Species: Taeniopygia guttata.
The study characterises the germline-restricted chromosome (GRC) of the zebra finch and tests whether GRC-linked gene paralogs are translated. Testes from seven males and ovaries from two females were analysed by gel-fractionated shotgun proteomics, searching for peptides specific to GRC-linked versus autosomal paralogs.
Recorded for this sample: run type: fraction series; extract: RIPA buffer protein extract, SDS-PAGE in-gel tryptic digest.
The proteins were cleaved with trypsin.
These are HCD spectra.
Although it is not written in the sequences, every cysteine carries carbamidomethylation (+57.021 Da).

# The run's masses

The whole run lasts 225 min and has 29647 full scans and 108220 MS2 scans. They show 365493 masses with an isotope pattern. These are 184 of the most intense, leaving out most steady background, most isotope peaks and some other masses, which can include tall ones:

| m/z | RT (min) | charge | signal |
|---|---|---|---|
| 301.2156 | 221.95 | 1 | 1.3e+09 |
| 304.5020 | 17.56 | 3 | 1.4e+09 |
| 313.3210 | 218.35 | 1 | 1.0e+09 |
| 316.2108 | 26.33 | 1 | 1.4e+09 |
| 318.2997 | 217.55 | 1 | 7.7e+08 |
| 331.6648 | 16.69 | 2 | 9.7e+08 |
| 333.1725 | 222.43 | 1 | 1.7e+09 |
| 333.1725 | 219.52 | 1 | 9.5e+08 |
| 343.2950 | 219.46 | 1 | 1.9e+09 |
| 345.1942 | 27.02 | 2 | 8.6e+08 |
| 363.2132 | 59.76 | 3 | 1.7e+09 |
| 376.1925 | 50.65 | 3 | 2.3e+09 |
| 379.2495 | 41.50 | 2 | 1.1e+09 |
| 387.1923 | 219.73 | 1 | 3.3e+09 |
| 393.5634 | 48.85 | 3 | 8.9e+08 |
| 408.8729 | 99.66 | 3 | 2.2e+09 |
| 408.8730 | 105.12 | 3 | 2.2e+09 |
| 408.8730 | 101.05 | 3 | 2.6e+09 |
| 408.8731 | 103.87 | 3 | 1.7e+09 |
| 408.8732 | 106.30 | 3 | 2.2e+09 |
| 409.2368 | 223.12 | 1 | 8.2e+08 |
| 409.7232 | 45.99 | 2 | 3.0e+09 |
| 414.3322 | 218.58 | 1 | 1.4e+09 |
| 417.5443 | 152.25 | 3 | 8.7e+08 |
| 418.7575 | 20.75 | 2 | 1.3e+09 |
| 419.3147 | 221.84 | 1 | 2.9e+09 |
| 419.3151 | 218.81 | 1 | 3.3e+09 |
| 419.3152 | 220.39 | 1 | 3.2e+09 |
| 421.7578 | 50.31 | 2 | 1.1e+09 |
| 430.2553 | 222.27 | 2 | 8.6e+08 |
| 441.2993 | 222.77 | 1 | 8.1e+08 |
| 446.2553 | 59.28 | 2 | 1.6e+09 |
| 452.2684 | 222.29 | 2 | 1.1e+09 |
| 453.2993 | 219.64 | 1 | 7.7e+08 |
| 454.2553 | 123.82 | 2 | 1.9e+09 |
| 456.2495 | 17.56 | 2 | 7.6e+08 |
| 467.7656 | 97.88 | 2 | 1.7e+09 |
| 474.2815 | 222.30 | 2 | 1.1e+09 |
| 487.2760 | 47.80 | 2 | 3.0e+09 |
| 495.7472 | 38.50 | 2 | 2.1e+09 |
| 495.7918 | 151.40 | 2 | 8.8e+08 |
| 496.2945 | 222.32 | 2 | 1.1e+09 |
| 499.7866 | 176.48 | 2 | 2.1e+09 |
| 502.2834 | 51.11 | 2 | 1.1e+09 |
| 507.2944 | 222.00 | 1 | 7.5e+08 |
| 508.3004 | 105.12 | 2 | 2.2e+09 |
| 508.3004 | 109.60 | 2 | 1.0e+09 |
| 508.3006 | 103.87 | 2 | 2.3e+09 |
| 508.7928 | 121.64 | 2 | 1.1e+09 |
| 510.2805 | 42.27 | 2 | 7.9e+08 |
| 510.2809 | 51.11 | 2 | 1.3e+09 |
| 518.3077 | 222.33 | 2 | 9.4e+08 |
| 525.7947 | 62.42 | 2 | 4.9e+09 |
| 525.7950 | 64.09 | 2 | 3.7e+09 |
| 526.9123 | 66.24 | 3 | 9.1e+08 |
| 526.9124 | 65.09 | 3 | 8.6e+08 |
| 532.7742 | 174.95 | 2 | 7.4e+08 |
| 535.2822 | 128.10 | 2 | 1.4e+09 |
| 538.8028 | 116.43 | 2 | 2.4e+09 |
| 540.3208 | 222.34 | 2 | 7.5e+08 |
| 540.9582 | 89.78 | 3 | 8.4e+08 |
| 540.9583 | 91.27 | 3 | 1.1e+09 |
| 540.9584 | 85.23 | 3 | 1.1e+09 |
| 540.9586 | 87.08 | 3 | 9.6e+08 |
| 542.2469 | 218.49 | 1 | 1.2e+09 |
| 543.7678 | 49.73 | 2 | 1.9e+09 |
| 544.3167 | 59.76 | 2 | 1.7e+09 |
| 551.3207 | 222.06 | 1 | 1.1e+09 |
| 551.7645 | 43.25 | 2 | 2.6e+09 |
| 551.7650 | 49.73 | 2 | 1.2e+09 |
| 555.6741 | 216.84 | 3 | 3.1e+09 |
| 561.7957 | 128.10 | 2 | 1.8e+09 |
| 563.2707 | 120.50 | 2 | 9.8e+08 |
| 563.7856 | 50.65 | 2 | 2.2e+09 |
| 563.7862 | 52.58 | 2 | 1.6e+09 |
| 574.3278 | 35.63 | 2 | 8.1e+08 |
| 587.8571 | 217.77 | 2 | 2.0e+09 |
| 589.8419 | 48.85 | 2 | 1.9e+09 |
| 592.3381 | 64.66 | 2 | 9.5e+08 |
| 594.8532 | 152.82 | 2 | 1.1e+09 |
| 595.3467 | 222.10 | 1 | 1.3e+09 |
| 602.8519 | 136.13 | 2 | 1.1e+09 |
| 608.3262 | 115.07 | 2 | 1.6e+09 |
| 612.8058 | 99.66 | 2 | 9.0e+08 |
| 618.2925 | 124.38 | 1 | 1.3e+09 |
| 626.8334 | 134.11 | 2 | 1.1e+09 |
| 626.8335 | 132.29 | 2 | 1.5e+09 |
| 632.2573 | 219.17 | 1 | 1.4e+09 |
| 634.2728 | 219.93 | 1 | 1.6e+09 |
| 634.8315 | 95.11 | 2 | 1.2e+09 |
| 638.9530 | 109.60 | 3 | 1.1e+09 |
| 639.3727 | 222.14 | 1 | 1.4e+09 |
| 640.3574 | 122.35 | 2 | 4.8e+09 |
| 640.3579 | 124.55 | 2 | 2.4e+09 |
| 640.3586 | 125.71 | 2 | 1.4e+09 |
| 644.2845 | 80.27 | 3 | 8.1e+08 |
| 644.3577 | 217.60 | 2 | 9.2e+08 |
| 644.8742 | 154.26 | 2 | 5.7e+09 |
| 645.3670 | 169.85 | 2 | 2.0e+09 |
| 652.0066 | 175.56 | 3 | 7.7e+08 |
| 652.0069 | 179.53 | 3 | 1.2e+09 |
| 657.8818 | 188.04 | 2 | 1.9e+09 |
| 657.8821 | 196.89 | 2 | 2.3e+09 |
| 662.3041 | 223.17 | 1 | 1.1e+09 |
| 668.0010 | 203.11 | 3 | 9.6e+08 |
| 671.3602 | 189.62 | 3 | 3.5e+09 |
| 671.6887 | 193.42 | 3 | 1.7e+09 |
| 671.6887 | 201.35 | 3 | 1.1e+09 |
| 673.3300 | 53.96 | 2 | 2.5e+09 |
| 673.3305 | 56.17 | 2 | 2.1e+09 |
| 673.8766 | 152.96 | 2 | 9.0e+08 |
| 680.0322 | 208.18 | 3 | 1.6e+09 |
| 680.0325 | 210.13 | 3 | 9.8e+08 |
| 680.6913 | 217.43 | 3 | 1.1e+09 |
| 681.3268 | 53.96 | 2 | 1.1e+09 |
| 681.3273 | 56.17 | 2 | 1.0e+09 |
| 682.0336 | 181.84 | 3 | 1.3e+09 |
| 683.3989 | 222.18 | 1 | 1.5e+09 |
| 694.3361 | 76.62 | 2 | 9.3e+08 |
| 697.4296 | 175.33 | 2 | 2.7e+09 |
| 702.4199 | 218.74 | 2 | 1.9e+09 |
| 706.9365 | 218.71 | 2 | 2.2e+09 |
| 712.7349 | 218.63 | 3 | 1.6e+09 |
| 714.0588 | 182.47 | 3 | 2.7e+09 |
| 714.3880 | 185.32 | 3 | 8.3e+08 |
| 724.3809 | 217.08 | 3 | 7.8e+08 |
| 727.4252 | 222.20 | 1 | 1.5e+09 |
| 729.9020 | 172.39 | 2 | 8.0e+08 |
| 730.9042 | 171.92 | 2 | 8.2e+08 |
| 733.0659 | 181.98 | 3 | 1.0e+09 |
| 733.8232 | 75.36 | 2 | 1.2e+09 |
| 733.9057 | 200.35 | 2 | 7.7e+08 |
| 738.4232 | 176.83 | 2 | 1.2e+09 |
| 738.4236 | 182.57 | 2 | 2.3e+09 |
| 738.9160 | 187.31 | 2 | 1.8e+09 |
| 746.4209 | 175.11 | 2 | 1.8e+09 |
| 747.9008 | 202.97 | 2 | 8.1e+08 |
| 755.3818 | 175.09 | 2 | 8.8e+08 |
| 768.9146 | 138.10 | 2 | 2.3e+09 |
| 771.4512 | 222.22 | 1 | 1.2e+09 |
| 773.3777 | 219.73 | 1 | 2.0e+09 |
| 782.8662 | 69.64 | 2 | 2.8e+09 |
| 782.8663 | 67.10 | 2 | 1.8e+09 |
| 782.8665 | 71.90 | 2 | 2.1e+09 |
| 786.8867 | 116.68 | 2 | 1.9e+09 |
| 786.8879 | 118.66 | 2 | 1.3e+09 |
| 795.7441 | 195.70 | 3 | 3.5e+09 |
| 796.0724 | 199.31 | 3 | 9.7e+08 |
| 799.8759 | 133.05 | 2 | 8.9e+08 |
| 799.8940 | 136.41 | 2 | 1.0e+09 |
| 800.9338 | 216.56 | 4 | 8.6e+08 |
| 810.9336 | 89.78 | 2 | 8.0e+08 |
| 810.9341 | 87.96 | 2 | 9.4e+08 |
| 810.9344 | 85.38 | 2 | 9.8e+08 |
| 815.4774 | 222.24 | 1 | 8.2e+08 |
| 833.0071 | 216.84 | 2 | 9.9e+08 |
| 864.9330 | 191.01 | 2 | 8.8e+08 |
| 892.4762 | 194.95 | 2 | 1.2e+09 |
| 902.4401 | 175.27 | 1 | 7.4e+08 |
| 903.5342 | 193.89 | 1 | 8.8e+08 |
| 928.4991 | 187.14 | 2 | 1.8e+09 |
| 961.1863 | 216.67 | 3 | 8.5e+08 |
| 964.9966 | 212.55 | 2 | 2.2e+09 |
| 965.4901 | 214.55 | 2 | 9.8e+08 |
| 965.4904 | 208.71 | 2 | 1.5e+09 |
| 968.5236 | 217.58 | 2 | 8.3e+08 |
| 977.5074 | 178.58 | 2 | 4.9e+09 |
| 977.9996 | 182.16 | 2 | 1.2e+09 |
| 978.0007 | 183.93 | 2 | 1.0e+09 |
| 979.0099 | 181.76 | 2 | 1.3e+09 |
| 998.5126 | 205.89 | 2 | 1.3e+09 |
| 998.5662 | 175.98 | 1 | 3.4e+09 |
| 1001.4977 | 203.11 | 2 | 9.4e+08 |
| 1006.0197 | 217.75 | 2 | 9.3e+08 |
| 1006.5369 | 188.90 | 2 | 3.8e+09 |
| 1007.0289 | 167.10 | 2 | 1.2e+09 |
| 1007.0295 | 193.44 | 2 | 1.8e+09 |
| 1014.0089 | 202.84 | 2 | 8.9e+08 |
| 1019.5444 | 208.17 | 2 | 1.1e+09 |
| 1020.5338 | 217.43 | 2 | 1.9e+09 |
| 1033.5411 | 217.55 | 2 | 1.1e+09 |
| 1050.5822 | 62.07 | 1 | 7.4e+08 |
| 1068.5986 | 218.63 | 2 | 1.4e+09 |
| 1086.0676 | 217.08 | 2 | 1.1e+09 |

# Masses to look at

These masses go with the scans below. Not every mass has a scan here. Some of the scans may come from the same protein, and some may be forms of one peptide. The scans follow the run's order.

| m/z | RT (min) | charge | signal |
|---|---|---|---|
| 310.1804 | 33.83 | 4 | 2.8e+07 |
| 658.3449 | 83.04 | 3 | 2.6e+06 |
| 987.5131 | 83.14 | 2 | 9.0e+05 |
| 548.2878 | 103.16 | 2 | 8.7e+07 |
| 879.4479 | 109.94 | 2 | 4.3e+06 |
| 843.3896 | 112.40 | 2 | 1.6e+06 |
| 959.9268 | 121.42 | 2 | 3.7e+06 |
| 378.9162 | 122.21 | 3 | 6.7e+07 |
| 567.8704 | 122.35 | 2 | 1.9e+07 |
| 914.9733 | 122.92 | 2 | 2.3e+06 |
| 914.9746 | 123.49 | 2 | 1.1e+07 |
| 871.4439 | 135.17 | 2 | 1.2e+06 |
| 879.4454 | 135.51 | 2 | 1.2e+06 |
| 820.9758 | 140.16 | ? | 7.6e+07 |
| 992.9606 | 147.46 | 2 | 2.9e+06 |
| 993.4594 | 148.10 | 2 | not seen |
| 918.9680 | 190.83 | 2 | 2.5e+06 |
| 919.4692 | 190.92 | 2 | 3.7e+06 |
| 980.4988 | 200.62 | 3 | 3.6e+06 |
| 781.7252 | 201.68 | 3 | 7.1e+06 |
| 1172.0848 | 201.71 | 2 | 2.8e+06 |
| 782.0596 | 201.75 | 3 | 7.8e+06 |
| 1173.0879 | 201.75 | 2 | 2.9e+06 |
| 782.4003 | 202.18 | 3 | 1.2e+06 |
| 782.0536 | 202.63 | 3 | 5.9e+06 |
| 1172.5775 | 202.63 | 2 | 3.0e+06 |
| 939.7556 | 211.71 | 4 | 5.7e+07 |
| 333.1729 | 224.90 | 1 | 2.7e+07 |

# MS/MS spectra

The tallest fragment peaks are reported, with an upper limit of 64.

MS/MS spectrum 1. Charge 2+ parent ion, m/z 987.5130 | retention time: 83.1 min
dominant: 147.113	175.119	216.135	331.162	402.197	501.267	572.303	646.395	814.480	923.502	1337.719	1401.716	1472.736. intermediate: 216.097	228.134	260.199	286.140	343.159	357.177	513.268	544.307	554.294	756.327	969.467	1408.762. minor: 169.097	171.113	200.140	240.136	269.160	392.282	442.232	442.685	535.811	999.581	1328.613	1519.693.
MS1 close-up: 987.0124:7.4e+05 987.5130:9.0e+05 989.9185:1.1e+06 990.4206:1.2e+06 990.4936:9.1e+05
Putative peptide: SKDAVAPASM(+15.99)GQPAPAAFLK via the M+1 peak
Match confidence: 98%
Fragment matches: 147.11 (y_1), 169.10 (internal-AP), 171.11 (internal-AV), 216.14 (b_2), 240.14 (internal-APA), 260.20 (y_2), 286.14 (internal-DAV), 331.16 (b_3), 357.18 (internal-DAVA), 402.20 (b_4), 501.27 (b_5), 544.31 (a_6), 554.29 (b_6-18), 572.30 (b_6), 646.40 (y_6), 814.48 (y_8), 999.58 (y_10), 1337.72 (y_14-64), 1401.72 (y_14), 1408.76 (y_15-64), 1472.74 (y_15)

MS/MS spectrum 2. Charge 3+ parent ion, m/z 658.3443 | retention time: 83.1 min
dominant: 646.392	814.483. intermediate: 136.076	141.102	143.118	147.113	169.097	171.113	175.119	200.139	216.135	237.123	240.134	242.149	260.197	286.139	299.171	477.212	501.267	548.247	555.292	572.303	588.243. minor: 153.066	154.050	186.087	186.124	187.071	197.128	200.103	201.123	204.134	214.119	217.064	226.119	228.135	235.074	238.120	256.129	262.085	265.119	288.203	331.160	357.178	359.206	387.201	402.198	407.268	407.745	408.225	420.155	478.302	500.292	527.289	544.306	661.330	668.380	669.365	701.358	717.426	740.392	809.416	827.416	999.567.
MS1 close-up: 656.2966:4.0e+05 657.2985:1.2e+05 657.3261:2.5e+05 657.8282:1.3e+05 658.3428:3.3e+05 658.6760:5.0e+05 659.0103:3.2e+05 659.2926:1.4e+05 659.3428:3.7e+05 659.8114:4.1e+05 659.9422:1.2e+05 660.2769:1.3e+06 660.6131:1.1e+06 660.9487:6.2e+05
Putative peptide: SKDAVAPASM(+15.99)GQPAPAAFLK
Match confidence: 99%
Fragment matches: 141.10 (internal-AP-28), 143.12 (internal-AV-28), 147.11 (y_1), 169.10 (internal-AP), 171.11 (internal-AV), 186.09 (internal-GQ), 187.07 (internal-DA), 204.13 (y_3^2+), 216.14 (b_2), 217.06 (internal-SM(+15.99)-18), 226.12 (internal-QP), 235.07 (internal-SM(+15.99)), 238.12 (internal-PAS-18), 240.13 (internal-APA), 242.15 (internal-AVA), 256.13 (internal-PAS), 260.20 (y_2), 286.14 (internal-DAV), 331.16 (b_3), 357.18 (internal-DAVA), 387.20 (internal-PAAF), 402.20 (b_4), 407.27 (y_3), 407.75 (y_8^2+), 408.23 (internal-PAPAA), 420.16 (internal-SM(+15.99)GQ), 478.30 (y_4), 500.29 (y_10^2+), 501.27 (b_5), 544.31 (a_6), 555.29 (internal-PAPAAF), 572.30 (b_6), 588.24 (internal-PASM(+15.99)GQ), 646.39 (y_6), 669.37 (b_7), 701.36 (y_14^2+), 717.43 (y_7), 740.39 (b_8), 809.42 (b_9-18), 814.48 (y_8), 827.42 (b_9), 999.57 (y_10)

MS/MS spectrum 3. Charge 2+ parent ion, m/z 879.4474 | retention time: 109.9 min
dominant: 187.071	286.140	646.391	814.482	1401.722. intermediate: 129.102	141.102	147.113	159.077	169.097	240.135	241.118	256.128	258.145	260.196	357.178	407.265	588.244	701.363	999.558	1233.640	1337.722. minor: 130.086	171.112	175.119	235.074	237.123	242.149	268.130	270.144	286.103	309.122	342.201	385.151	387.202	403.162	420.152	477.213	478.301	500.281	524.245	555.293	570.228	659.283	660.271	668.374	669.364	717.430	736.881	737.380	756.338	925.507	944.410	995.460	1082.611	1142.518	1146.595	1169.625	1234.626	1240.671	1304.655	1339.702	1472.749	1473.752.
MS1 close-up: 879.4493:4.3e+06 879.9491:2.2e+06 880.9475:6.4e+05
Against scan 2, this peptide measures about 215.13 Da lighter. Recurring here: scan 2's y_3, y_4, y_6, y_7, y_8, y_10, y_10^2+ and y_14^2+. Shifted by that mass: scan 2's b_4 to 187.07 (b_2 here), b_5 to 286.14 (b_3 here), b_6 to 357.18 (b_4 here).
Putative peptide: DAVAPASM(+15.99)GQPAPAAFLK
Match confidence: 99%
Fragment matches: 129.10 (y_1-18), 130.09 (y_1-17), 141.10 (internal-AP-28), 147.11 (y_1), 159.08 (a_2), 169.10 (internal-AP), 171.11 (internal-AV), 187.07 (b_2), 235.07 (internal-SM(+15.99)), 240.14 (internal-APA), 242.15 (internal-AVA), 256.13 (internal-PAS), 258.15 (a_3), 260.20 (y_2), 268.13 (b_3-18), 286.14 (b_3), 357.18 (b_4), 387.20 (internal-PAAF), 403.16 (internal-PASM(+15.99)), 407.27 (y_3), 420.15 (internal-SM(+15.99)GQ), 478.30 (y_4), 500.28 (y_10^2+), 555.29 (internal-PAPAAF), 588.24 (internal-PASM(+15.99)GQ), 646.39 (y_6), 669.36 (y_14-64^2+), 701.36 (y_14^2+), 717.43 (y_7), 736.88 (y_15^2+), 737.38 (y_15^2+ M+1), 814.48 (y_8), 925.51 (y_9-17), 944.41 (b_10), 999.56 (y_10), 1146.60 (y_11), 1169.63 (y_12-64), 1233.64 (y_12), 1240.67 (y_13-64), 1304.66 (y_13), 1337.72 (y_14-64), 1401.72 (y_14), 1472.75 (y_15), 1473.75 (y_15 M+1)

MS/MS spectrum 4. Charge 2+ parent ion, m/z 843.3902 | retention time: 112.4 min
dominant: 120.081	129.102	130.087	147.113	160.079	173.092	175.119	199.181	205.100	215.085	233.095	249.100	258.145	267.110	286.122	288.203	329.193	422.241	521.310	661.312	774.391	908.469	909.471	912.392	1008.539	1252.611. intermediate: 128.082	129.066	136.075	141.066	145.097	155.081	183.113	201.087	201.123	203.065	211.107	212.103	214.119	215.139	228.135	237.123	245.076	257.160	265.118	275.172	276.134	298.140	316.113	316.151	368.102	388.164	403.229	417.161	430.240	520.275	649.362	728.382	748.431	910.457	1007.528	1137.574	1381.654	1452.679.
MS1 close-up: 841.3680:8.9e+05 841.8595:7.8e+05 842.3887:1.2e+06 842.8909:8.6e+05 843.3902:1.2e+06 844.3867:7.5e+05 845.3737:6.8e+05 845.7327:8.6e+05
Putative peptide: (-17.03)-QVEQGCNILCATPGR
Match confidence: 90%
Fragment matches: 175.12 (y_1), 183.11 (a_2), 211.11 (b_2), 329.19 (y_3), 430.24 (y_4), 661.31 (y_6), 774.39 (y_7), 912.39 (b_8)

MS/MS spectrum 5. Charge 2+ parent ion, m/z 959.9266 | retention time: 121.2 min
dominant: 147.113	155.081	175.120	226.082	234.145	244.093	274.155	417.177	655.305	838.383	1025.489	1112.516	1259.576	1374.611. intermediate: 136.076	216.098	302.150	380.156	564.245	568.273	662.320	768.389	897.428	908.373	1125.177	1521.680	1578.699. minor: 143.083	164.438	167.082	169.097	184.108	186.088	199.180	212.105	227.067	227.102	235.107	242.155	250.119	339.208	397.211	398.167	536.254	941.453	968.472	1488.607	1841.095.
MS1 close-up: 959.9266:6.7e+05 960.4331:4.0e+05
Putative peptide: ENPGFDFSGAEISGNYSK
Match confidence: 99%
Fragment matches: 136.08 (imm. Y), 147.11 (y_1), 155.08 (internal-PG), 216.10 (a_2), 226.08 (b_2-18), 227.07 (b_2-17), 234.15 (y_2), 235.11 (internal-FS), 244.09 (b_2), 302.15 (internal-PGF), 380.16 (b_4-18), 397.21 (y_3), 398.17 (b_4), 417.18 (internal-PGFD), 564.25 (internal-PGFDF), 568.27 (y_5), 655.31 (y_6), 768.39 (y_7), 838.38 (y_16^2+), 897.43 (y_8), 968.47 (y_9), 1025.49 (y_10), 1112.52 (y_11), 1374.61 (y_13), 1521.68 (y_14), 1578.70 (y_15)

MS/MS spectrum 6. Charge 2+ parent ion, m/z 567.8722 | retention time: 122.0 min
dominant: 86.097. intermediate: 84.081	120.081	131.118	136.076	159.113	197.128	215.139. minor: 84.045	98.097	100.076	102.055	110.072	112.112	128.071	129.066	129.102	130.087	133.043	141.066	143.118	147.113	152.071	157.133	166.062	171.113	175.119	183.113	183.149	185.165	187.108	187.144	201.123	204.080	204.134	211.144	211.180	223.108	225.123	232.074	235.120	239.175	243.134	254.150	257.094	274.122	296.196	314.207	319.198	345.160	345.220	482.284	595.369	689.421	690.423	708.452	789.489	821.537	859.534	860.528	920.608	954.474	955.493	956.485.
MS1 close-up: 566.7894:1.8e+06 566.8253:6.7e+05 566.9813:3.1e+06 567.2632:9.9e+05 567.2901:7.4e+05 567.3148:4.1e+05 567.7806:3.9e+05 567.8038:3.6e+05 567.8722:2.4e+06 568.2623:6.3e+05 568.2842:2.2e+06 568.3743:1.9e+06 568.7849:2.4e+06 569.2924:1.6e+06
Putative peptide: LTVLLLHGIR
Match confidence: 99%
Fragment matches: 86.10 (imm. L/I), 110.07 (imm. H), 175.12 (y_1), 187.14 (a_2), 197.13 (b_2-18), 215.14 (b_2), 296.20 (b_3-18), 314.21 (b_3), 345.22 (y_3), 482.28 (y_4), 595.37 (y_5), 708.45 (y_6), 821.54 (y_7), 920.61 (y_8)

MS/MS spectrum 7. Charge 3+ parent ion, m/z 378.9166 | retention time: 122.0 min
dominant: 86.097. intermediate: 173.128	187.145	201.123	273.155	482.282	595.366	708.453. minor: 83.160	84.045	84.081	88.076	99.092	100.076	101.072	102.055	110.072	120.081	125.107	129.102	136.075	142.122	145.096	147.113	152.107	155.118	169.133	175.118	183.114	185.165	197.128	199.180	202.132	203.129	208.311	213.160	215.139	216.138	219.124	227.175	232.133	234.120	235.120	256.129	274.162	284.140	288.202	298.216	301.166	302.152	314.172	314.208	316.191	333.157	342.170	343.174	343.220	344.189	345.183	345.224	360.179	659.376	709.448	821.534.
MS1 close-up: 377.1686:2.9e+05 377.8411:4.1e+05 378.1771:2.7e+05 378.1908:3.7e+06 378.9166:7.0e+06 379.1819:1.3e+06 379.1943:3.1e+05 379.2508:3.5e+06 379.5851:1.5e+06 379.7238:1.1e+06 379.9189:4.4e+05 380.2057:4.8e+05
Same neutral mass as scan 6, in a different charge state and at about the same time. Recurring here: that scan's b_2, b_3, y_1, y_3, y_4, y_5, y_6 and y_7.
Putative peptide: LTVLLLHGIR
Match confidence: 99%
Fragment matches: 86.10 (imm. L/I), 110.07 (imm. H), 173.13 (internal-TV-28), 175.12 (y_1), 183.11 (internal-TV-18), 185.17 (internal-VL-28), 187.15 (a_2), 197.13 (b_2-18), 199.18 (internal-LL-28), 201.12 (internal-TV), 213.16 (internal-VL), 215.14 (b_2), 227.18 (internal-LL), 288.20 (y_2), 314.21 (b_3), 345.22 (y_3), 482.28 (y_4), 595.37 (y_5), 708.45 (y_6), 821.53 (y_7)

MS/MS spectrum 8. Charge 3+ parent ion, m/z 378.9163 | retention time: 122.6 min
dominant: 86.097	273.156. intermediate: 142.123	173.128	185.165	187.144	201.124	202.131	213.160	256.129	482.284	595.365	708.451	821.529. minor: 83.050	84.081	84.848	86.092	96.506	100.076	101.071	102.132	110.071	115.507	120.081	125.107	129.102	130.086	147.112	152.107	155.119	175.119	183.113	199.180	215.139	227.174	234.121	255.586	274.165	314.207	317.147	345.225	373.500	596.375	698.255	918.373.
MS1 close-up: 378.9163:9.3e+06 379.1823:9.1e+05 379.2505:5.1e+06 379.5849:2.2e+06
Same precursor as scan 7. Shared peaks include that scan's b_2, b_3, y_1, y_3, y_4, y_5, y_6 and y_7.
Putative peptide: LTVLLLHGIR
Match confidence: 99%
Fragment matches: 86.10 (imm. L/I), 110.07 (imm. H), 173.13 (internal-TV-28), 175.12 (y_1), 183.11 (internal-TV-18), 185.17 (internal-VL-28), 187.14 (a_2), 199.18 (internal-LL-28), 201.12 (internal-TV), 213.16 (internal-VL), 215.14 (b_2), 227.17 (internal-LL), 314.21 (b_3), 345.23 (y_3), 482.28 (y_4), 595.37 (y_5), 708.45 (y_6), 821.53 (y_7)

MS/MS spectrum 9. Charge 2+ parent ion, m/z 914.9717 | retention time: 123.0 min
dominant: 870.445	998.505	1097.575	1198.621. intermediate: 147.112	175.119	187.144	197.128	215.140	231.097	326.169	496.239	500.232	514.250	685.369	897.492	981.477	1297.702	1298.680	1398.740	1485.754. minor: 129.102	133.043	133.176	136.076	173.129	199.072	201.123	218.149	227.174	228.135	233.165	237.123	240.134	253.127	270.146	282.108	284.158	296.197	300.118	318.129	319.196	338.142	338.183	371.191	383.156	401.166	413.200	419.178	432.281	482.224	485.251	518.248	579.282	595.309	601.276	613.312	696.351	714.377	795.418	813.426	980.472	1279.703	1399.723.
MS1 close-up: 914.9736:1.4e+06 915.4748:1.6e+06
Putative peptide: ITESTVTVQGQSLFYR
Match confidence: 99%
Fragment matches: 136.08 (imm. Y), 173.13 (internal-TV-28), 175.12 (y_1), 187.14 (a_2), 197.13 (b_2-18), 201.12 (internal-TV), 215.14 (b_2), 228.14 (internal-VQ), 231.10 (internal-TE), 300.12 (internal-TES-18), 318.13 (internal-TES), 326.17 (b_3-18), 338.18 (y_2), 413.20 (b_4-18), 419.18 (internal-TEST), 485.25 (y_3), 514.25 (b_5-18), 685.37 (y_5), 795.42 (y_6-18), 813.43 (y_6), 870.45 (y_7), 981.48 (y_8-17), 998.51 (y_8), 1097.58 (y_9), 1198.62 (y_10), 1297.70 (y_11), 1398.74 (y_12)

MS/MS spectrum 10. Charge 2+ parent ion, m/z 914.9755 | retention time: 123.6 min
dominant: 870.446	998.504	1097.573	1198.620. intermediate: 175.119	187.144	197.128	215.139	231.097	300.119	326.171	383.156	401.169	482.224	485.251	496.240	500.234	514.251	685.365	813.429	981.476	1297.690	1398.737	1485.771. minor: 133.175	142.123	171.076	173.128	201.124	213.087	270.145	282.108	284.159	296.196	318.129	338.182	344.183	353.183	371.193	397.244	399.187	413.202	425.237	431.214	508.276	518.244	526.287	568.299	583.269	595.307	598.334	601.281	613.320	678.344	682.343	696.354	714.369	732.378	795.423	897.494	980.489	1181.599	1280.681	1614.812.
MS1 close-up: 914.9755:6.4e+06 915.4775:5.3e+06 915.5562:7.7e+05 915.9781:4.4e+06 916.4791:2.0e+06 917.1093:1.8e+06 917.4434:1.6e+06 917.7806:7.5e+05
The same precursor as scan 9. Recurring here: that scan's y_5, y_6, y_7, y_8, y_9, y_10, y_11 and y_12.
Putative peptide: ITESTVTVQGQSLFYR
Match confidence: 99%
Fragment matches: 173.13 (internal-TV-28), 175.12 (y_1), 187.14 (a_2), 197.13 (b_2-18), 201.12 (internal-TV), 213.09 (internal-TE-18), 215.14 (b_2), 231.10 (internal-TE), 300.12 (internal-TES-18), 318.13 (internal-TES), 326.17 (b_3-18), 338.18 (y_2), 344.18 (b_3), 413.20 (b_4-18), 431.21 (b_4), 485.25 (y_3), 514.25 (b_5-18), 598.33 (y_4), 613.32 (b_6-18), 685.37 (y_5), 714.37 (b_7-18), 732.38 (b_7), 813.43 (y_6), 870.45 (y_7), 980.49 (y_8-18), 981.48 (y_8-17), 998.50 (y_8), 1097.57 (y_9), 1181.60 (y_10-17), 1198.62 (y_10), 1297.69 (y_11), 1398.74 (y_12), 1485.77 (y_13), 1614.81 (y_14)

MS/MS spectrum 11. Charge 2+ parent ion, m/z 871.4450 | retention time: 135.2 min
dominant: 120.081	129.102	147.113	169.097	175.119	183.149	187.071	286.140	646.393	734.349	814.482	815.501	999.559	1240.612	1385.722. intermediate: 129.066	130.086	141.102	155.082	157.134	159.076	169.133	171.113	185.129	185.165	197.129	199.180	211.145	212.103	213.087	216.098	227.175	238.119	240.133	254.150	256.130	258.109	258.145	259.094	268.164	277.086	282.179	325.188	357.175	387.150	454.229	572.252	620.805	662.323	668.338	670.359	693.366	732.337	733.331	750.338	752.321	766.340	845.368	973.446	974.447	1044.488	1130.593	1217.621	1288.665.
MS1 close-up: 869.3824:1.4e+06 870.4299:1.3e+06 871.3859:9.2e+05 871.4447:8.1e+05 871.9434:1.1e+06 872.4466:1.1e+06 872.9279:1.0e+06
Compared with scan 3, this peptide measures about 16.00 Da lighter. Shared peaks include that scan's b_2, b_3, b_4, y_1, y_6, y_8 and y_10. Moved by the same mass, divided by the ion's charge: scan 3's y_11 to 1130.59, y_12 to 1217.62, y_13 to 1288.67, y_14 to 1385.72, y_14^2+ to 693.37.
Putative peptide: DAVAPASMGQPAPAAFLK
Match confidence: 90%
Fragment matches: 120.08 (imm. F), 129.10 (y_1-18), 130.09 (y_1-17), 147.11 (y_1), 159.08 (a_2), 187.07 (b_2), 238.12 (internal-PAS-18), 240.13 (internal-APA), 256.13 (internal-PAS), 258.15 (a_3), 268.16 (internal-VAP), 286.14 (b_3), 357.18 (b_4), 454.23 (b_5), 572.25 (internal-PASMGQ), 646.39 (y_6), 693.37 (y_14^2+), 814.48 (y_8), 999.56 (y_10), 1130.59 (y_11), 1217.62 (y_12), 1288.67 (y_13), 1385.72 (y_14)

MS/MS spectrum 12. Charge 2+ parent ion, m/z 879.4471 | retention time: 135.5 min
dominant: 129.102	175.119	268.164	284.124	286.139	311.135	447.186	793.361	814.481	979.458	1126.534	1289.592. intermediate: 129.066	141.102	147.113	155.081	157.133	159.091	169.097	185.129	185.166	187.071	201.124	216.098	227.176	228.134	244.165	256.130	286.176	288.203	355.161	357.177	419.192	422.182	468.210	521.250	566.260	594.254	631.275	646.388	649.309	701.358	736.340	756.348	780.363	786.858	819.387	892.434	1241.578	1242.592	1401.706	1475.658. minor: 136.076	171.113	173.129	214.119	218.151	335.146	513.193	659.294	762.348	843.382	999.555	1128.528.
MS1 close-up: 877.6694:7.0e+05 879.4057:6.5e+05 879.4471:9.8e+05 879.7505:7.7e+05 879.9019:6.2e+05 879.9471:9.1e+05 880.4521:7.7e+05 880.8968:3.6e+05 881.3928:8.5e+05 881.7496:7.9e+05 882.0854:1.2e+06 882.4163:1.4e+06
Same precursor as scan 3, but 26 min later. Shared peaks include scan 3's b_3, b_4, y_1, y_6, y_8, y_10, y_14 and y_14^2+.
Putative peptide: DAVAPASM(+15.99)GQPAPAAFLK
Match confidence: 90%
Fragment matches: 129.10 (y_1-18), 147.11 (y_1), 187.07 (b_2), 286.14 (b_3), 357.18 (b_4), 646.39 (y_6), 701.36 (y_14^2+), 814.48 (y_8), 999.56 (y_10), 1401.71 (y_14)

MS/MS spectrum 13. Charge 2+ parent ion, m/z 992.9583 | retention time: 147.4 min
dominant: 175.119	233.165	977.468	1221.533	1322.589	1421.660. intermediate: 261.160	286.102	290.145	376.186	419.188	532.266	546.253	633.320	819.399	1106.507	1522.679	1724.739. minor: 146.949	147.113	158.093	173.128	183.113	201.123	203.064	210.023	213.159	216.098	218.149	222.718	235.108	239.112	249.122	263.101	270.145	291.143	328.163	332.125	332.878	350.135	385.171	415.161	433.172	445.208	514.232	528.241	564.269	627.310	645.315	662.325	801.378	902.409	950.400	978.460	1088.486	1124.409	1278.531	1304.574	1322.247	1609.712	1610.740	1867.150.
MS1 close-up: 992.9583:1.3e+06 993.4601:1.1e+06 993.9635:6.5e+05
Putative peptide: LFDSTVTDEGTWTLEDR
Match confidence: 99%
Fragment matches: 158.09 (y_1-17), 173.13 (internal-TV-28), 175.12 (y_1), 183.11 (internal-TV-18), 201.12 (internal-TV), 203.06 (internal-DS), 233.17 (a_2), 235.11 (internal-FD-28), 261.16 (b_2), 263.10 (internal-FD), 290.15 (y_2), 332.13 (internal-FDS-18), 350.14 (internal-FDS), 376.19 (b_3), 419.19 (y_3), 445.21 (b_4-18), 532.27 (y_4), 546.25 (b_5-18), 564.27 (b_5), 633.32 (y_5), 645.32 (b_6-18), 801.38 (y_6-18), 819.40 (y_6), 977.47 (y_8), 1088.49 (y_9-18), 1106.51 (y_9), 1221.53 (y_10), 1304.57 (y_11-18), 1322.59 (y_11), 1421.66 (y_12), 1522.68 (y_13), 1609.71 (y_14), 1724.74 (y_15)

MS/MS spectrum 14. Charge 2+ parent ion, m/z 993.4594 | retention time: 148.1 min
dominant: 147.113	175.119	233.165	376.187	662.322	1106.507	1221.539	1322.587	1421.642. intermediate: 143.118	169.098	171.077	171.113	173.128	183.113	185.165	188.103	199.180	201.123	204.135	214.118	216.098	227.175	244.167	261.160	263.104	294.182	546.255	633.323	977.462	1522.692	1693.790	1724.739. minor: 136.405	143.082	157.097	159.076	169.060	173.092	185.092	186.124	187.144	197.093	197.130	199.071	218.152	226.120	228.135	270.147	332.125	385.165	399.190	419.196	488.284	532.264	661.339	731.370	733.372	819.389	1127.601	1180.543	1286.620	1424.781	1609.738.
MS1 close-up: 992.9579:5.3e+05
Putative peptide: LFDSTVTDEGTWTLEDR via the M+1 peak
Match confidence: 99%
Fragment matches: 159.08 (internal-GT), 173.13 (internal-TV-28), 175.12 (y_1), 183.11 (internal-TV-18), 201.12 (internal-TV), 233.17 (a_2), 261.16 (b_2), 263.10 (internal-FD), 376.19 (b_3), 419.20 (y_3), 532.26 (y_4), 546.26 (b_5-18), 633.32 (y_5), 819.39 (y_6), 977.46 (y_8), 1106.51 (y_9), 1221.54 (y_10), 1322.59 (y_11), 1421.64 (y_12), 1522.69 (y_13), 1609.74 (y_14), 1724.74 (y_15)

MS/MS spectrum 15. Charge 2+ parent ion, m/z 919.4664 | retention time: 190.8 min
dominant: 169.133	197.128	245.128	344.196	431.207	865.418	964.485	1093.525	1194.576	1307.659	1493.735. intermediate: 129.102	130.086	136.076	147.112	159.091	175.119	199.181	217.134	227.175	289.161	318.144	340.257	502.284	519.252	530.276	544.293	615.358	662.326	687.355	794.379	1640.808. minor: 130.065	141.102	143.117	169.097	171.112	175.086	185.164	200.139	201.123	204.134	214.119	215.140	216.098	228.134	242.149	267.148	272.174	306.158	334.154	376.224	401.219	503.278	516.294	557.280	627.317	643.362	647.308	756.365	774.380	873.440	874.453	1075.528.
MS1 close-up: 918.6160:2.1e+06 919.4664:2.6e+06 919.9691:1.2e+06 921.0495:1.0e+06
Putative peptide: VPFWLTEVAFQTEGGR via the M+1 peak
Match confidence: 99%
Fragment matches: 143.12 (internal-VA-28), 159.09 (imm. W), 169.13 (a_2), 171.11 (internal-VA), 175.12 (y_1), 197.13 (b_2), 215.14 (internal-LT), 217.13 (internal-PF-28), 245.13 (internal-PF), 289.16 (y_3), 306.16 (internal-FW-28), 334.15 (internal-FW), 344.20 (b_3), 401.22 (internal-WLT), 431.21 (internal-PFW), 502.28 (a_4), 519.25 (y_5), 530.28 (b_4), 544.29 (internal-PFWL), 643.36 (b_5), 647.31 (y_6), 774.38 (internal-PFWLTE), 794.38 (y_7), 865.42 (y_8), 964.49 (y_9), 1075.53 (y_10-18), 1093.53 (y_10), 1194.58 (y_11), 1307.66 (y_12), 1493.74 (y_13), 1640.81 (y_14)

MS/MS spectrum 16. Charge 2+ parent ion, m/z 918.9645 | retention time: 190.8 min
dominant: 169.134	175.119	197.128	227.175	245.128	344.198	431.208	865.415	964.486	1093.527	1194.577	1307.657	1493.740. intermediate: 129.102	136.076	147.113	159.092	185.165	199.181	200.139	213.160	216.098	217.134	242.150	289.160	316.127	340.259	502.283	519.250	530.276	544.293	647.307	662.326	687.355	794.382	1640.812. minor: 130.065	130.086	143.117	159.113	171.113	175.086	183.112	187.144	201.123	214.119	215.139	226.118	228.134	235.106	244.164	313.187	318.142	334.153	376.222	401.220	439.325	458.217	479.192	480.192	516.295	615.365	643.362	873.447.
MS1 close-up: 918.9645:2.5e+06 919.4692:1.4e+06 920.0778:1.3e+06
Putative peptide: VPFWLTEVAFQTEGGR
Match confidence: 99%
Fragment matches: 143.12 (internal-VA-28), 159.09 (imm. W), 169.13 (a_2), 171.11 (internal-VA), 175.12 (y_1), 187.14 (internal-LT-28), 197.13 (b_2), 215.14 (internal-LT), 217.13 (internal-PF-28), 245.13 (internal-PF), 289.16 (y_3), 334.15 (internal-FW), 344.20 (b_3), 401.22 (internal-WLT), 431.21 (internal-PFW), 502.28 (a_4), 519.25 (y_5), 530.28 (b_4), 544.29 (internal-PFWL), 615.37 (a_5), 643.36 (b_5), 647.31 (y_6), 794.38 (y_7), 865.42 (y_8), 873.45 (b_7), 964.49 (y_9), 1093.53 (y_10), 1194.58 (y_11), 1307.66 (y_12), 1493.74 (y_13), 1640.81 (y_14)

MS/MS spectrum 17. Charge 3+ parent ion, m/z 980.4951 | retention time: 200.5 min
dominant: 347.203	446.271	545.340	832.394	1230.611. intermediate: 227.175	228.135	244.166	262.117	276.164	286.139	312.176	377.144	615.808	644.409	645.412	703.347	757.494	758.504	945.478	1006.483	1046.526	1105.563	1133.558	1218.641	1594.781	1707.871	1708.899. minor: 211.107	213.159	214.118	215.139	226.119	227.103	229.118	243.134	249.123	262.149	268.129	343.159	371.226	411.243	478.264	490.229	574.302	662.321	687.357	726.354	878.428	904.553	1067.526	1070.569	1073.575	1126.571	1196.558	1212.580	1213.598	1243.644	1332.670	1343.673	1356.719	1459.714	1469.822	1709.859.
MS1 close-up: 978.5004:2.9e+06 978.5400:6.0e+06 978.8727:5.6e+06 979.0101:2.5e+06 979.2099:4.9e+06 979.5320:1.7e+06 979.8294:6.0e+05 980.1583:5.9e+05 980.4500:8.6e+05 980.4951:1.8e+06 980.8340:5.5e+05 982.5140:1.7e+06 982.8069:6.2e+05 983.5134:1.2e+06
Putative peptide: GLDIENVQHVINFDLPSTIEEYVHR via the M+2 peak
Match confidence: 99%
Fragment matches: 213.16 (internal-VI), 214.12 (internal-NV), 215.14 (internal-TI), 228.14 (internal-VQ), 229.12 (internal-LD), 243.13 (internal-IE), 262.12 (internal-NF), 268.13 (b_3-18), 286.14 (b_3), 312.18 (y_2), 343.16 (internal-ENV), 377.14 (internal-NFD), 411.24 (y_3), 490.23 (internal-INFD), 574.30 (y_4), 615.81 (y_10^2+), 703.35 (y_5), 832.39 (y_6), 945.48 (y_7), 1006.48 (b_9), 1046.53 (y_8), 1105.56 (b_10), 1133.56 (y_9), 1212.58 (y_10-18), 1213.60 (y_10-17), 1218.64 (b_11), 1230.61 (y_10), 1332.67 (b_12), 1343.67 (y_11), 1594.78 (b_14), 1707.87 (b_15)

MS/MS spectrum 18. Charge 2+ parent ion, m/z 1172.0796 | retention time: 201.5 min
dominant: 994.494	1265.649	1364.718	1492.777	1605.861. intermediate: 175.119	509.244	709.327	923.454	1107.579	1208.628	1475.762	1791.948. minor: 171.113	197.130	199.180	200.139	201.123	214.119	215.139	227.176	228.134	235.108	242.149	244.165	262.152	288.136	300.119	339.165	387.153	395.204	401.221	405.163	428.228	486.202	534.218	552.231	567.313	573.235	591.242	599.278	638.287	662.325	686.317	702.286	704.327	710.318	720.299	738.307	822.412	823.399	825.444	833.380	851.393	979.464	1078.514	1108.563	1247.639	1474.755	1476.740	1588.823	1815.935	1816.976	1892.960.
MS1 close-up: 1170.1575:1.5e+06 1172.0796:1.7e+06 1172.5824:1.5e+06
Putative peptide: FSSETWLQVGTLATLAENGYR
Match confidence: 99%
Fragment matches: 175.12 (y_1), 197.13 (internal-TL-18), 200.14 (internal-QV-28), 215.14 (internal-TL), 228.13 (internal-QV), 235.11 (b_2), 242.15 (internal-LQ), 288.14 (internal-TW), 395.20 (y_3), 401.22 (internal-TWL), 405.16 (internal-SSET), 428.23 (internal-WLQ), 509.24 (y_4), 534.22 (b_5-18), 552.23 (b_5), 638.29 (y_5), 709.33 (y_6), 710.32 (a_6), 720.30 (b_6-18), 738.31 (b_6), 822.41 (y_7), 823.40 (a_7), 833.38 (b_7-18), 851.39 (b_7), 923.45 (y_8), 994.49 (y_9), 1078.51 (b_9), 1107.58 (y_10), 1208.63 (y_11), 1247.64 (y_12-18), 1265.65 (y_12), 1364.72 (y_13), 1474.76 (y_14-18), 1475.76 (y_14-17), 1492.78 (y_14), 1588.82 (y_15-17), 1605.86 (y_15), 1791.95 (y_16)

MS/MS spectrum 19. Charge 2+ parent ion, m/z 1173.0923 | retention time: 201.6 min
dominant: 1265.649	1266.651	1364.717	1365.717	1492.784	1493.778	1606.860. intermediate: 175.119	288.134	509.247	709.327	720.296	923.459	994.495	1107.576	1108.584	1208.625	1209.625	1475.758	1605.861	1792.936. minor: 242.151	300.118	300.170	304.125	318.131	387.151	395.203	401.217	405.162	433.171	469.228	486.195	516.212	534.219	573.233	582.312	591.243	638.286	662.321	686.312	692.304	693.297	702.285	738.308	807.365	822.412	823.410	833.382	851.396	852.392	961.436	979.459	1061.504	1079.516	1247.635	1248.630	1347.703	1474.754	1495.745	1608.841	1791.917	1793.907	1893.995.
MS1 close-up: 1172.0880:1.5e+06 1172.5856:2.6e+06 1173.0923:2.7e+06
Putative peptide: FSSETWLQVGTLATLAENGYR via the M+2 peak
Match confidence: 99%
Fragment matches: 175.12 (y_1), 242.15 (internal-LQ), 288.13 (internal-TW), 300.12 (internal-SET-18), 300.17 (internal-WL), 304.13 (b_3-18), 318.13 (internal-SET), 395.20 (y_3), 401.22 (internal-TWL), 405.16 (internal-SSET), 433.17 (b_4-18), 509.25 (y_4), 534.22 (b_5-18), 638.29 (y_5), 692.30 (y_6-17), 709.33 (y_6), 720.30 (b_6-18), 738.31 (b_6), 822.41 (y_7), 823.41 (y_7 M+1), 833.38 (b_7-18), 851.40 (b_7), 852.39 (b_7 M+1), 923.46 (y_8), 961.44 (b_8-18), 979.46 (b_8), 994.50 (y_9), 1061.50 (b_9-17), 1107.58 (y_10), 1108.58 (y_10 M+1), 1208.63 (y_11), 1209.63 (y_11 M+1), 1247.64 (y_12-18), 1248.63 (y_12-17), 1265.65 (y_12), 1266.65 (y_12 M+1), 1347.70 (y_13-17), 1364.72 (y_13), 1365.72 (y_13 M+1), 1474.75 (y_14-18), 1475.76 (y_14-17), 1492.78 (y_14), 1493.78 (y_14 M+1), 1605.86 (y_15), 1606.86 (y_15 M+1)

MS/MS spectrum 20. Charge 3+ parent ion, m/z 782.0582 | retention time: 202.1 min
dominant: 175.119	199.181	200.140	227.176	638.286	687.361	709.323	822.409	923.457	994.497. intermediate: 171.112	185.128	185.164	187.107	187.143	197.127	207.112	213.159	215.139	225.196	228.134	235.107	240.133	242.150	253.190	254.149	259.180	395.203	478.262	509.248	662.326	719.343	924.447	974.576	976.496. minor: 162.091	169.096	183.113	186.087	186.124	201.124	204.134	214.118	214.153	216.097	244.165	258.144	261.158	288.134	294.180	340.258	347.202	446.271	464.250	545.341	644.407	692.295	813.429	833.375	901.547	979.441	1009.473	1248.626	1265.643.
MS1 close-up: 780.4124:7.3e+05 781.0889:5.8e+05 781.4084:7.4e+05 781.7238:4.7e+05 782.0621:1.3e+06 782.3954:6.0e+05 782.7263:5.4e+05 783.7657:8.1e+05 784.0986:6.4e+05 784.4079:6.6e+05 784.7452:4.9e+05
Putative peptide: FSSETWLQVGTLATLAENGYR via the M+1 peak
Match confidence: 98%
Fragment matches: 175.12 (y_1), 207.11 (a_2), 235.11 (b_2), 240.13 (internal-VGT-18), 258.14 (internal-VGT), 395.20 (y_3), 509.25 (y_4), 638.29 (y_5), 692.30 (y_6-17), 709.32 (y_6), 822.41 (y_7), 833.38 (b_7-18), 923.46 (y_8), 979.44 (b_8), 994.50 (y_9), 1248.63 (y_12-17), 1265.64 (y_12)

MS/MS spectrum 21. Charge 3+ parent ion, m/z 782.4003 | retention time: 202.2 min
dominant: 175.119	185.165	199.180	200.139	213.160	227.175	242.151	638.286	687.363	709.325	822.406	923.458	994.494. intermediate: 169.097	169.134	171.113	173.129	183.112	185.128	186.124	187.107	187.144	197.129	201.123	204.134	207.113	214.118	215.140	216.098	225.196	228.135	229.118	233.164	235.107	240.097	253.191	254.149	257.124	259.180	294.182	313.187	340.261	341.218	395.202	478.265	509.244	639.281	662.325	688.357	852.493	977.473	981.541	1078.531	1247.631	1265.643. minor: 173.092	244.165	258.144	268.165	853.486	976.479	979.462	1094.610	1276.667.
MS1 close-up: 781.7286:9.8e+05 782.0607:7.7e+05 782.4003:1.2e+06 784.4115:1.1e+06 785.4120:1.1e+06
Putative peptide: FSSETWLQVGTLATLAENGYR via the M+2 peak
Match confidence: 99%
Fragment matches: 175.12 (y_1), 207.11 (a_2), 235.11 (b_2), 258.14 (internal-VGT), 341.22 (internal-LQV), 395.20 (y_3), 509.24 (y_4), 638.29 (y_5), 709.33 (y_6), 822.41 (y_7), 923.46 (y_8), 976.48 (y_9-18), 977.47 (y_9-17), 979.46 (b_8), 994.49 (y_9), 1078.53 (b_9), 1247.63 (y_12-18), 1265.64 (y_12)

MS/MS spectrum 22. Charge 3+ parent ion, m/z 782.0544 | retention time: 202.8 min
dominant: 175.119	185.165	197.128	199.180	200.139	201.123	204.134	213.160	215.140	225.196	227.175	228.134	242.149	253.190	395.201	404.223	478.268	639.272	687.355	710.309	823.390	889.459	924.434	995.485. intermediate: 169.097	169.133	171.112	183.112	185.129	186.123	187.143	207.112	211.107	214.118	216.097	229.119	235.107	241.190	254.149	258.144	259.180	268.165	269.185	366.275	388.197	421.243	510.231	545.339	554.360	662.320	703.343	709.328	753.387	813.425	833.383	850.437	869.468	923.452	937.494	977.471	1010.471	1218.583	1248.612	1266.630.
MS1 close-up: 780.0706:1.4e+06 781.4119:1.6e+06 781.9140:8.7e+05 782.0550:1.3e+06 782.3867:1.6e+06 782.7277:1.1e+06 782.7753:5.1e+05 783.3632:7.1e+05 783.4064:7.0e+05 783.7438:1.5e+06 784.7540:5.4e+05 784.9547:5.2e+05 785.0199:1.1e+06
Relative to scan 18, this peptide measures about 1.00 Da heavier. The peaks in common include scan 18's b_2, y_1 and y_3. Moved by the same mass: scan 18's y_4 to 510.23, y_5 to 639.27, y_6 to 710.31, y_7 to 823.39, y_8 to 924.43.
Putative peptide: FSSETWLQVGTLATLAEN(+0.98)GYR
Match confidence: 99%
Fragment matches: 175.12 (y_1), 207.11 (a_2), 235.11 (b_2), 258.14 (internal-VGT), 395.20 (y_3), 510.23 (y_4), 639.27 (y_5), 710.31 (y_6), 823.39 (y_7), 833.38 (b_7-18), 924.43 (y_8), 977.47 (y_9-18), 995.49 (y_9), 1218.58 (b_11-18), 1248.61 (y_12-18), 1266.63 (y_12)

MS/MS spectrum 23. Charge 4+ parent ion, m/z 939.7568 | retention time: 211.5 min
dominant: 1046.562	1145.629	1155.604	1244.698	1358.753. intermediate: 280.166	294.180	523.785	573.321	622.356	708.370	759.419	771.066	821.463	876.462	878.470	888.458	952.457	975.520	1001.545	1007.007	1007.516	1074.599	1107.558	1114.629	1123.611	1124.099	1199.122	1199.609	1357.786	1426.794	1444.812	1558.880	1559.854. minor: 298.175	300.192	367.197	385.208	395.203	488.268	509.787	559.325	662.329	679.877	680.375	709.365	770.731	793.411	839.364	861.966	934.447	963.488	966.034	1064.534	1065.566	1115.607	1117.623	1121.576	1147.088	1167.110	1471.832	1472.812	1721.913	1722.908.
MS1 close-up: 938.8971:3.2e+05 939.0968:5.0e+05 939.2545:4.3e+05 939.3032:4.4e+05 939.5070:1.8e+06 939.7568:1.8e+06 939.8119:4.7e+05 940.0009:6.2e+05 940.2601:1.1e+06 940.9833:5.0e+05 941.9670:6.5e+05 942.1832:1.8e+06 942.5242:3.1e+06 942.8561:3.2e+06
Putative peptide: AVSEALHLGPAVVISPSLSGM(+15.99)YSLPFLLEHSQLFK via the M+2 peak
Match confidence: 99%
Fragment matches: 280.17 (internal-ISP-18), 294.18 (y_2), 298.18 (internal-ISP), 300.19 (internal-VIS), 385.21 (internal-ISPS), 488.27 (b_10^2+), 523.79 (b_11^2+), 573.32 (b_12^2+), 622.36 (y_5), 679.88 (y_11^2+), 680.38 (a_7), 708.37 (b_7), 709.37 (y_18^3+), 759.42 (y_6), 770.73 (y_20^3+), 771.07 (y_20^3+ M+1), 821.46 (b_8), 878.47 (b_9), 888.46 (y_7), 963.49 (y_16^2+), 975.52 (b_10), 1001.55 (y_8), 1007.01 (y_17^2+), 1007.52 (y_17^2+ M+1), 1046.56 (b_11), 1114.63 (y_9), 1145.63 (b_12), 1147.09 (y_20-17^2+), 1155.60 (y_20^2+), 1167.11 (y_21-64^2+), 1199.12 (y_21^2+), 1244.70 (b_13), 1357.79 (b_14), 1358.75 (y_11), 1426.79 (b_15-18), 1444.81 (b_15), 1471.83 (y_12), 1558.88 (y_13), 1721.91 (y_14), 1722.91 (y_14 M+1)

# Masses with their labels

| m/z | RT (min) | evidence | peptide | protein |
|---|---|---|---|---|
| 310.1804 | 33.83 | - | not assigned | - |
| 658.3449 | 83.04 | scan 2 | SKDAVAPASM(+15.99)GQPAPAAFLK | ABHD14B |
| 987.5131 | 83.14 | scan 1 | SKDAVAPASM(+15.99)GQPAPAAFLK via the M+1 peak | ABHD14B |
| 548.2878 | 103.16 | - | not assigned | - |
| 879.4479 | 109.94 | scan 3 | DAVAPASM(+15.99)GQPAPAAFLK | ABHD14B |
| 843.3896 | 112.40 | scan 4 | (-17.03)-QVEQGCNILCATPGR | RNA helicase (A0A674H135) |
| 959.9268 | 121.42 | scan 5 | ENPGFDFSGAEISGNYSK | NudC domain-containing protein 2 (B5G040) |
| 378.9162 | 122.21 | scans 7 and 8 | LTVLLLHGIR | ABHD14B |
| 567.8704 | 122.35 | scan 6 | LTVLLLHGIR | ABHD14B |
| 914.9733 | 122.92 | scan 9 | ITESTVTVQGQSLFYR | ABHD14B |
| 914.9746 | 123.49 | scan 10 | ITESTVTVQGQSLFYR | ABHD14B |
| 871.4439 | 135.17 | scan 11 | DAVAPASMGQPAPAAFLK | ABHD14B |
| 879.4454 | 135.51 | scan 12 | DAVAPASM(+15.99)GQPAPAAFLK | ABHD14B |
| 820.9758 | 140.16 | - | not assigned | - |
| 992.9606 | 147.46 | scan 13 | LFDSTVTDEGTWTLEDR | NudC domain-containing protein 2 (B5G040) |
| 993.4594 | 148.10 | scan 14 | LFDSTVTDEGTWTLEDR via the M+1 peak | NudC domain-containing protein 2 (B5G040) |
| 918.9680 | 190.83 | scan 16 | VPFWLTEVAFQTEGGR | RNA helicase (A0A674H135) |
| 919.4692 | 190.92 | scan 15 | VPFWLTEVAFQTEGGR via the M+1 peak | RNA helicase (A0A674H135) |
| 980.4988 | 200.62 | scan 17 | GLDIENVQHVINFDLPSTIEEYVHR via the M+2 peak | RNA helicase (A0A674H135) |
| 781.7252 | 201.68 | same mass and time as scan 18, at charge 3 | FSSETWLQVGTLATLAENGYR | ABHD14B |
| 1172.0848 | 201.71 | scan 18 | FSSETWLQVGTLATLAENGYR | ABHD14B |
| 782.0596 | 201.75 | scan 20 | FSSETWLQVGTLATLAENGYR via the M+1 peak | ABHD14B |
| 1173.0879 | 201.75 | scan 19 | FSSETWLQVGTLATLAENGYR via the M+2 peak | ABHD14B |
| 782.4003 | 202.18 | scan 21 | FSSETWLQVGTLATLAENGYR via the M+2 peak | ABHD14B |
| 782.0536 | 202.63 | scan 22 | FSSETWLQVGTLATLAEN(+0.98)GYR | ABHD14B |
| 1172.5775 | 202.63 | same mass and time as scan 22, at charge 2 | FSSETWLQVGTLATLAEN(+0.98)GYR | ABHD14B |
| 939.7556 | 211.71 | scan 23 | AVSEALHLGPAVVISPSLSGM(+15.99)YSLPFLLEHSQLFK via the M+2 peak | ABHD14B |
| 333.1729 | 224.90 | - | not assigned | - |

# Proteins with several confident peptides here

- Scans 1, 2, 3, 6, 7, 8, 9, 10, 11, 12, 18, 19, 20, 21, 22 and 23: 6 peptides of Putative protein-lysine deacylase ABHD14B (ABHD14B, H0Z7K6). These scans cover residues 6-21, 32-62 and 74-128 of its 210 residues.
- Scans 4, 15, 16 and 17: 3 peptides of RNA helicase (A0A674H135). These scans cover residues 202-216, 378-402 and 442-457 of its 470 residues.
- Scans 5, 13 and 14: 2 peptides of NudC domain-containing protein 2 (B5G040). These scans cover residues 66-82 and 130-147 of its 157 residues.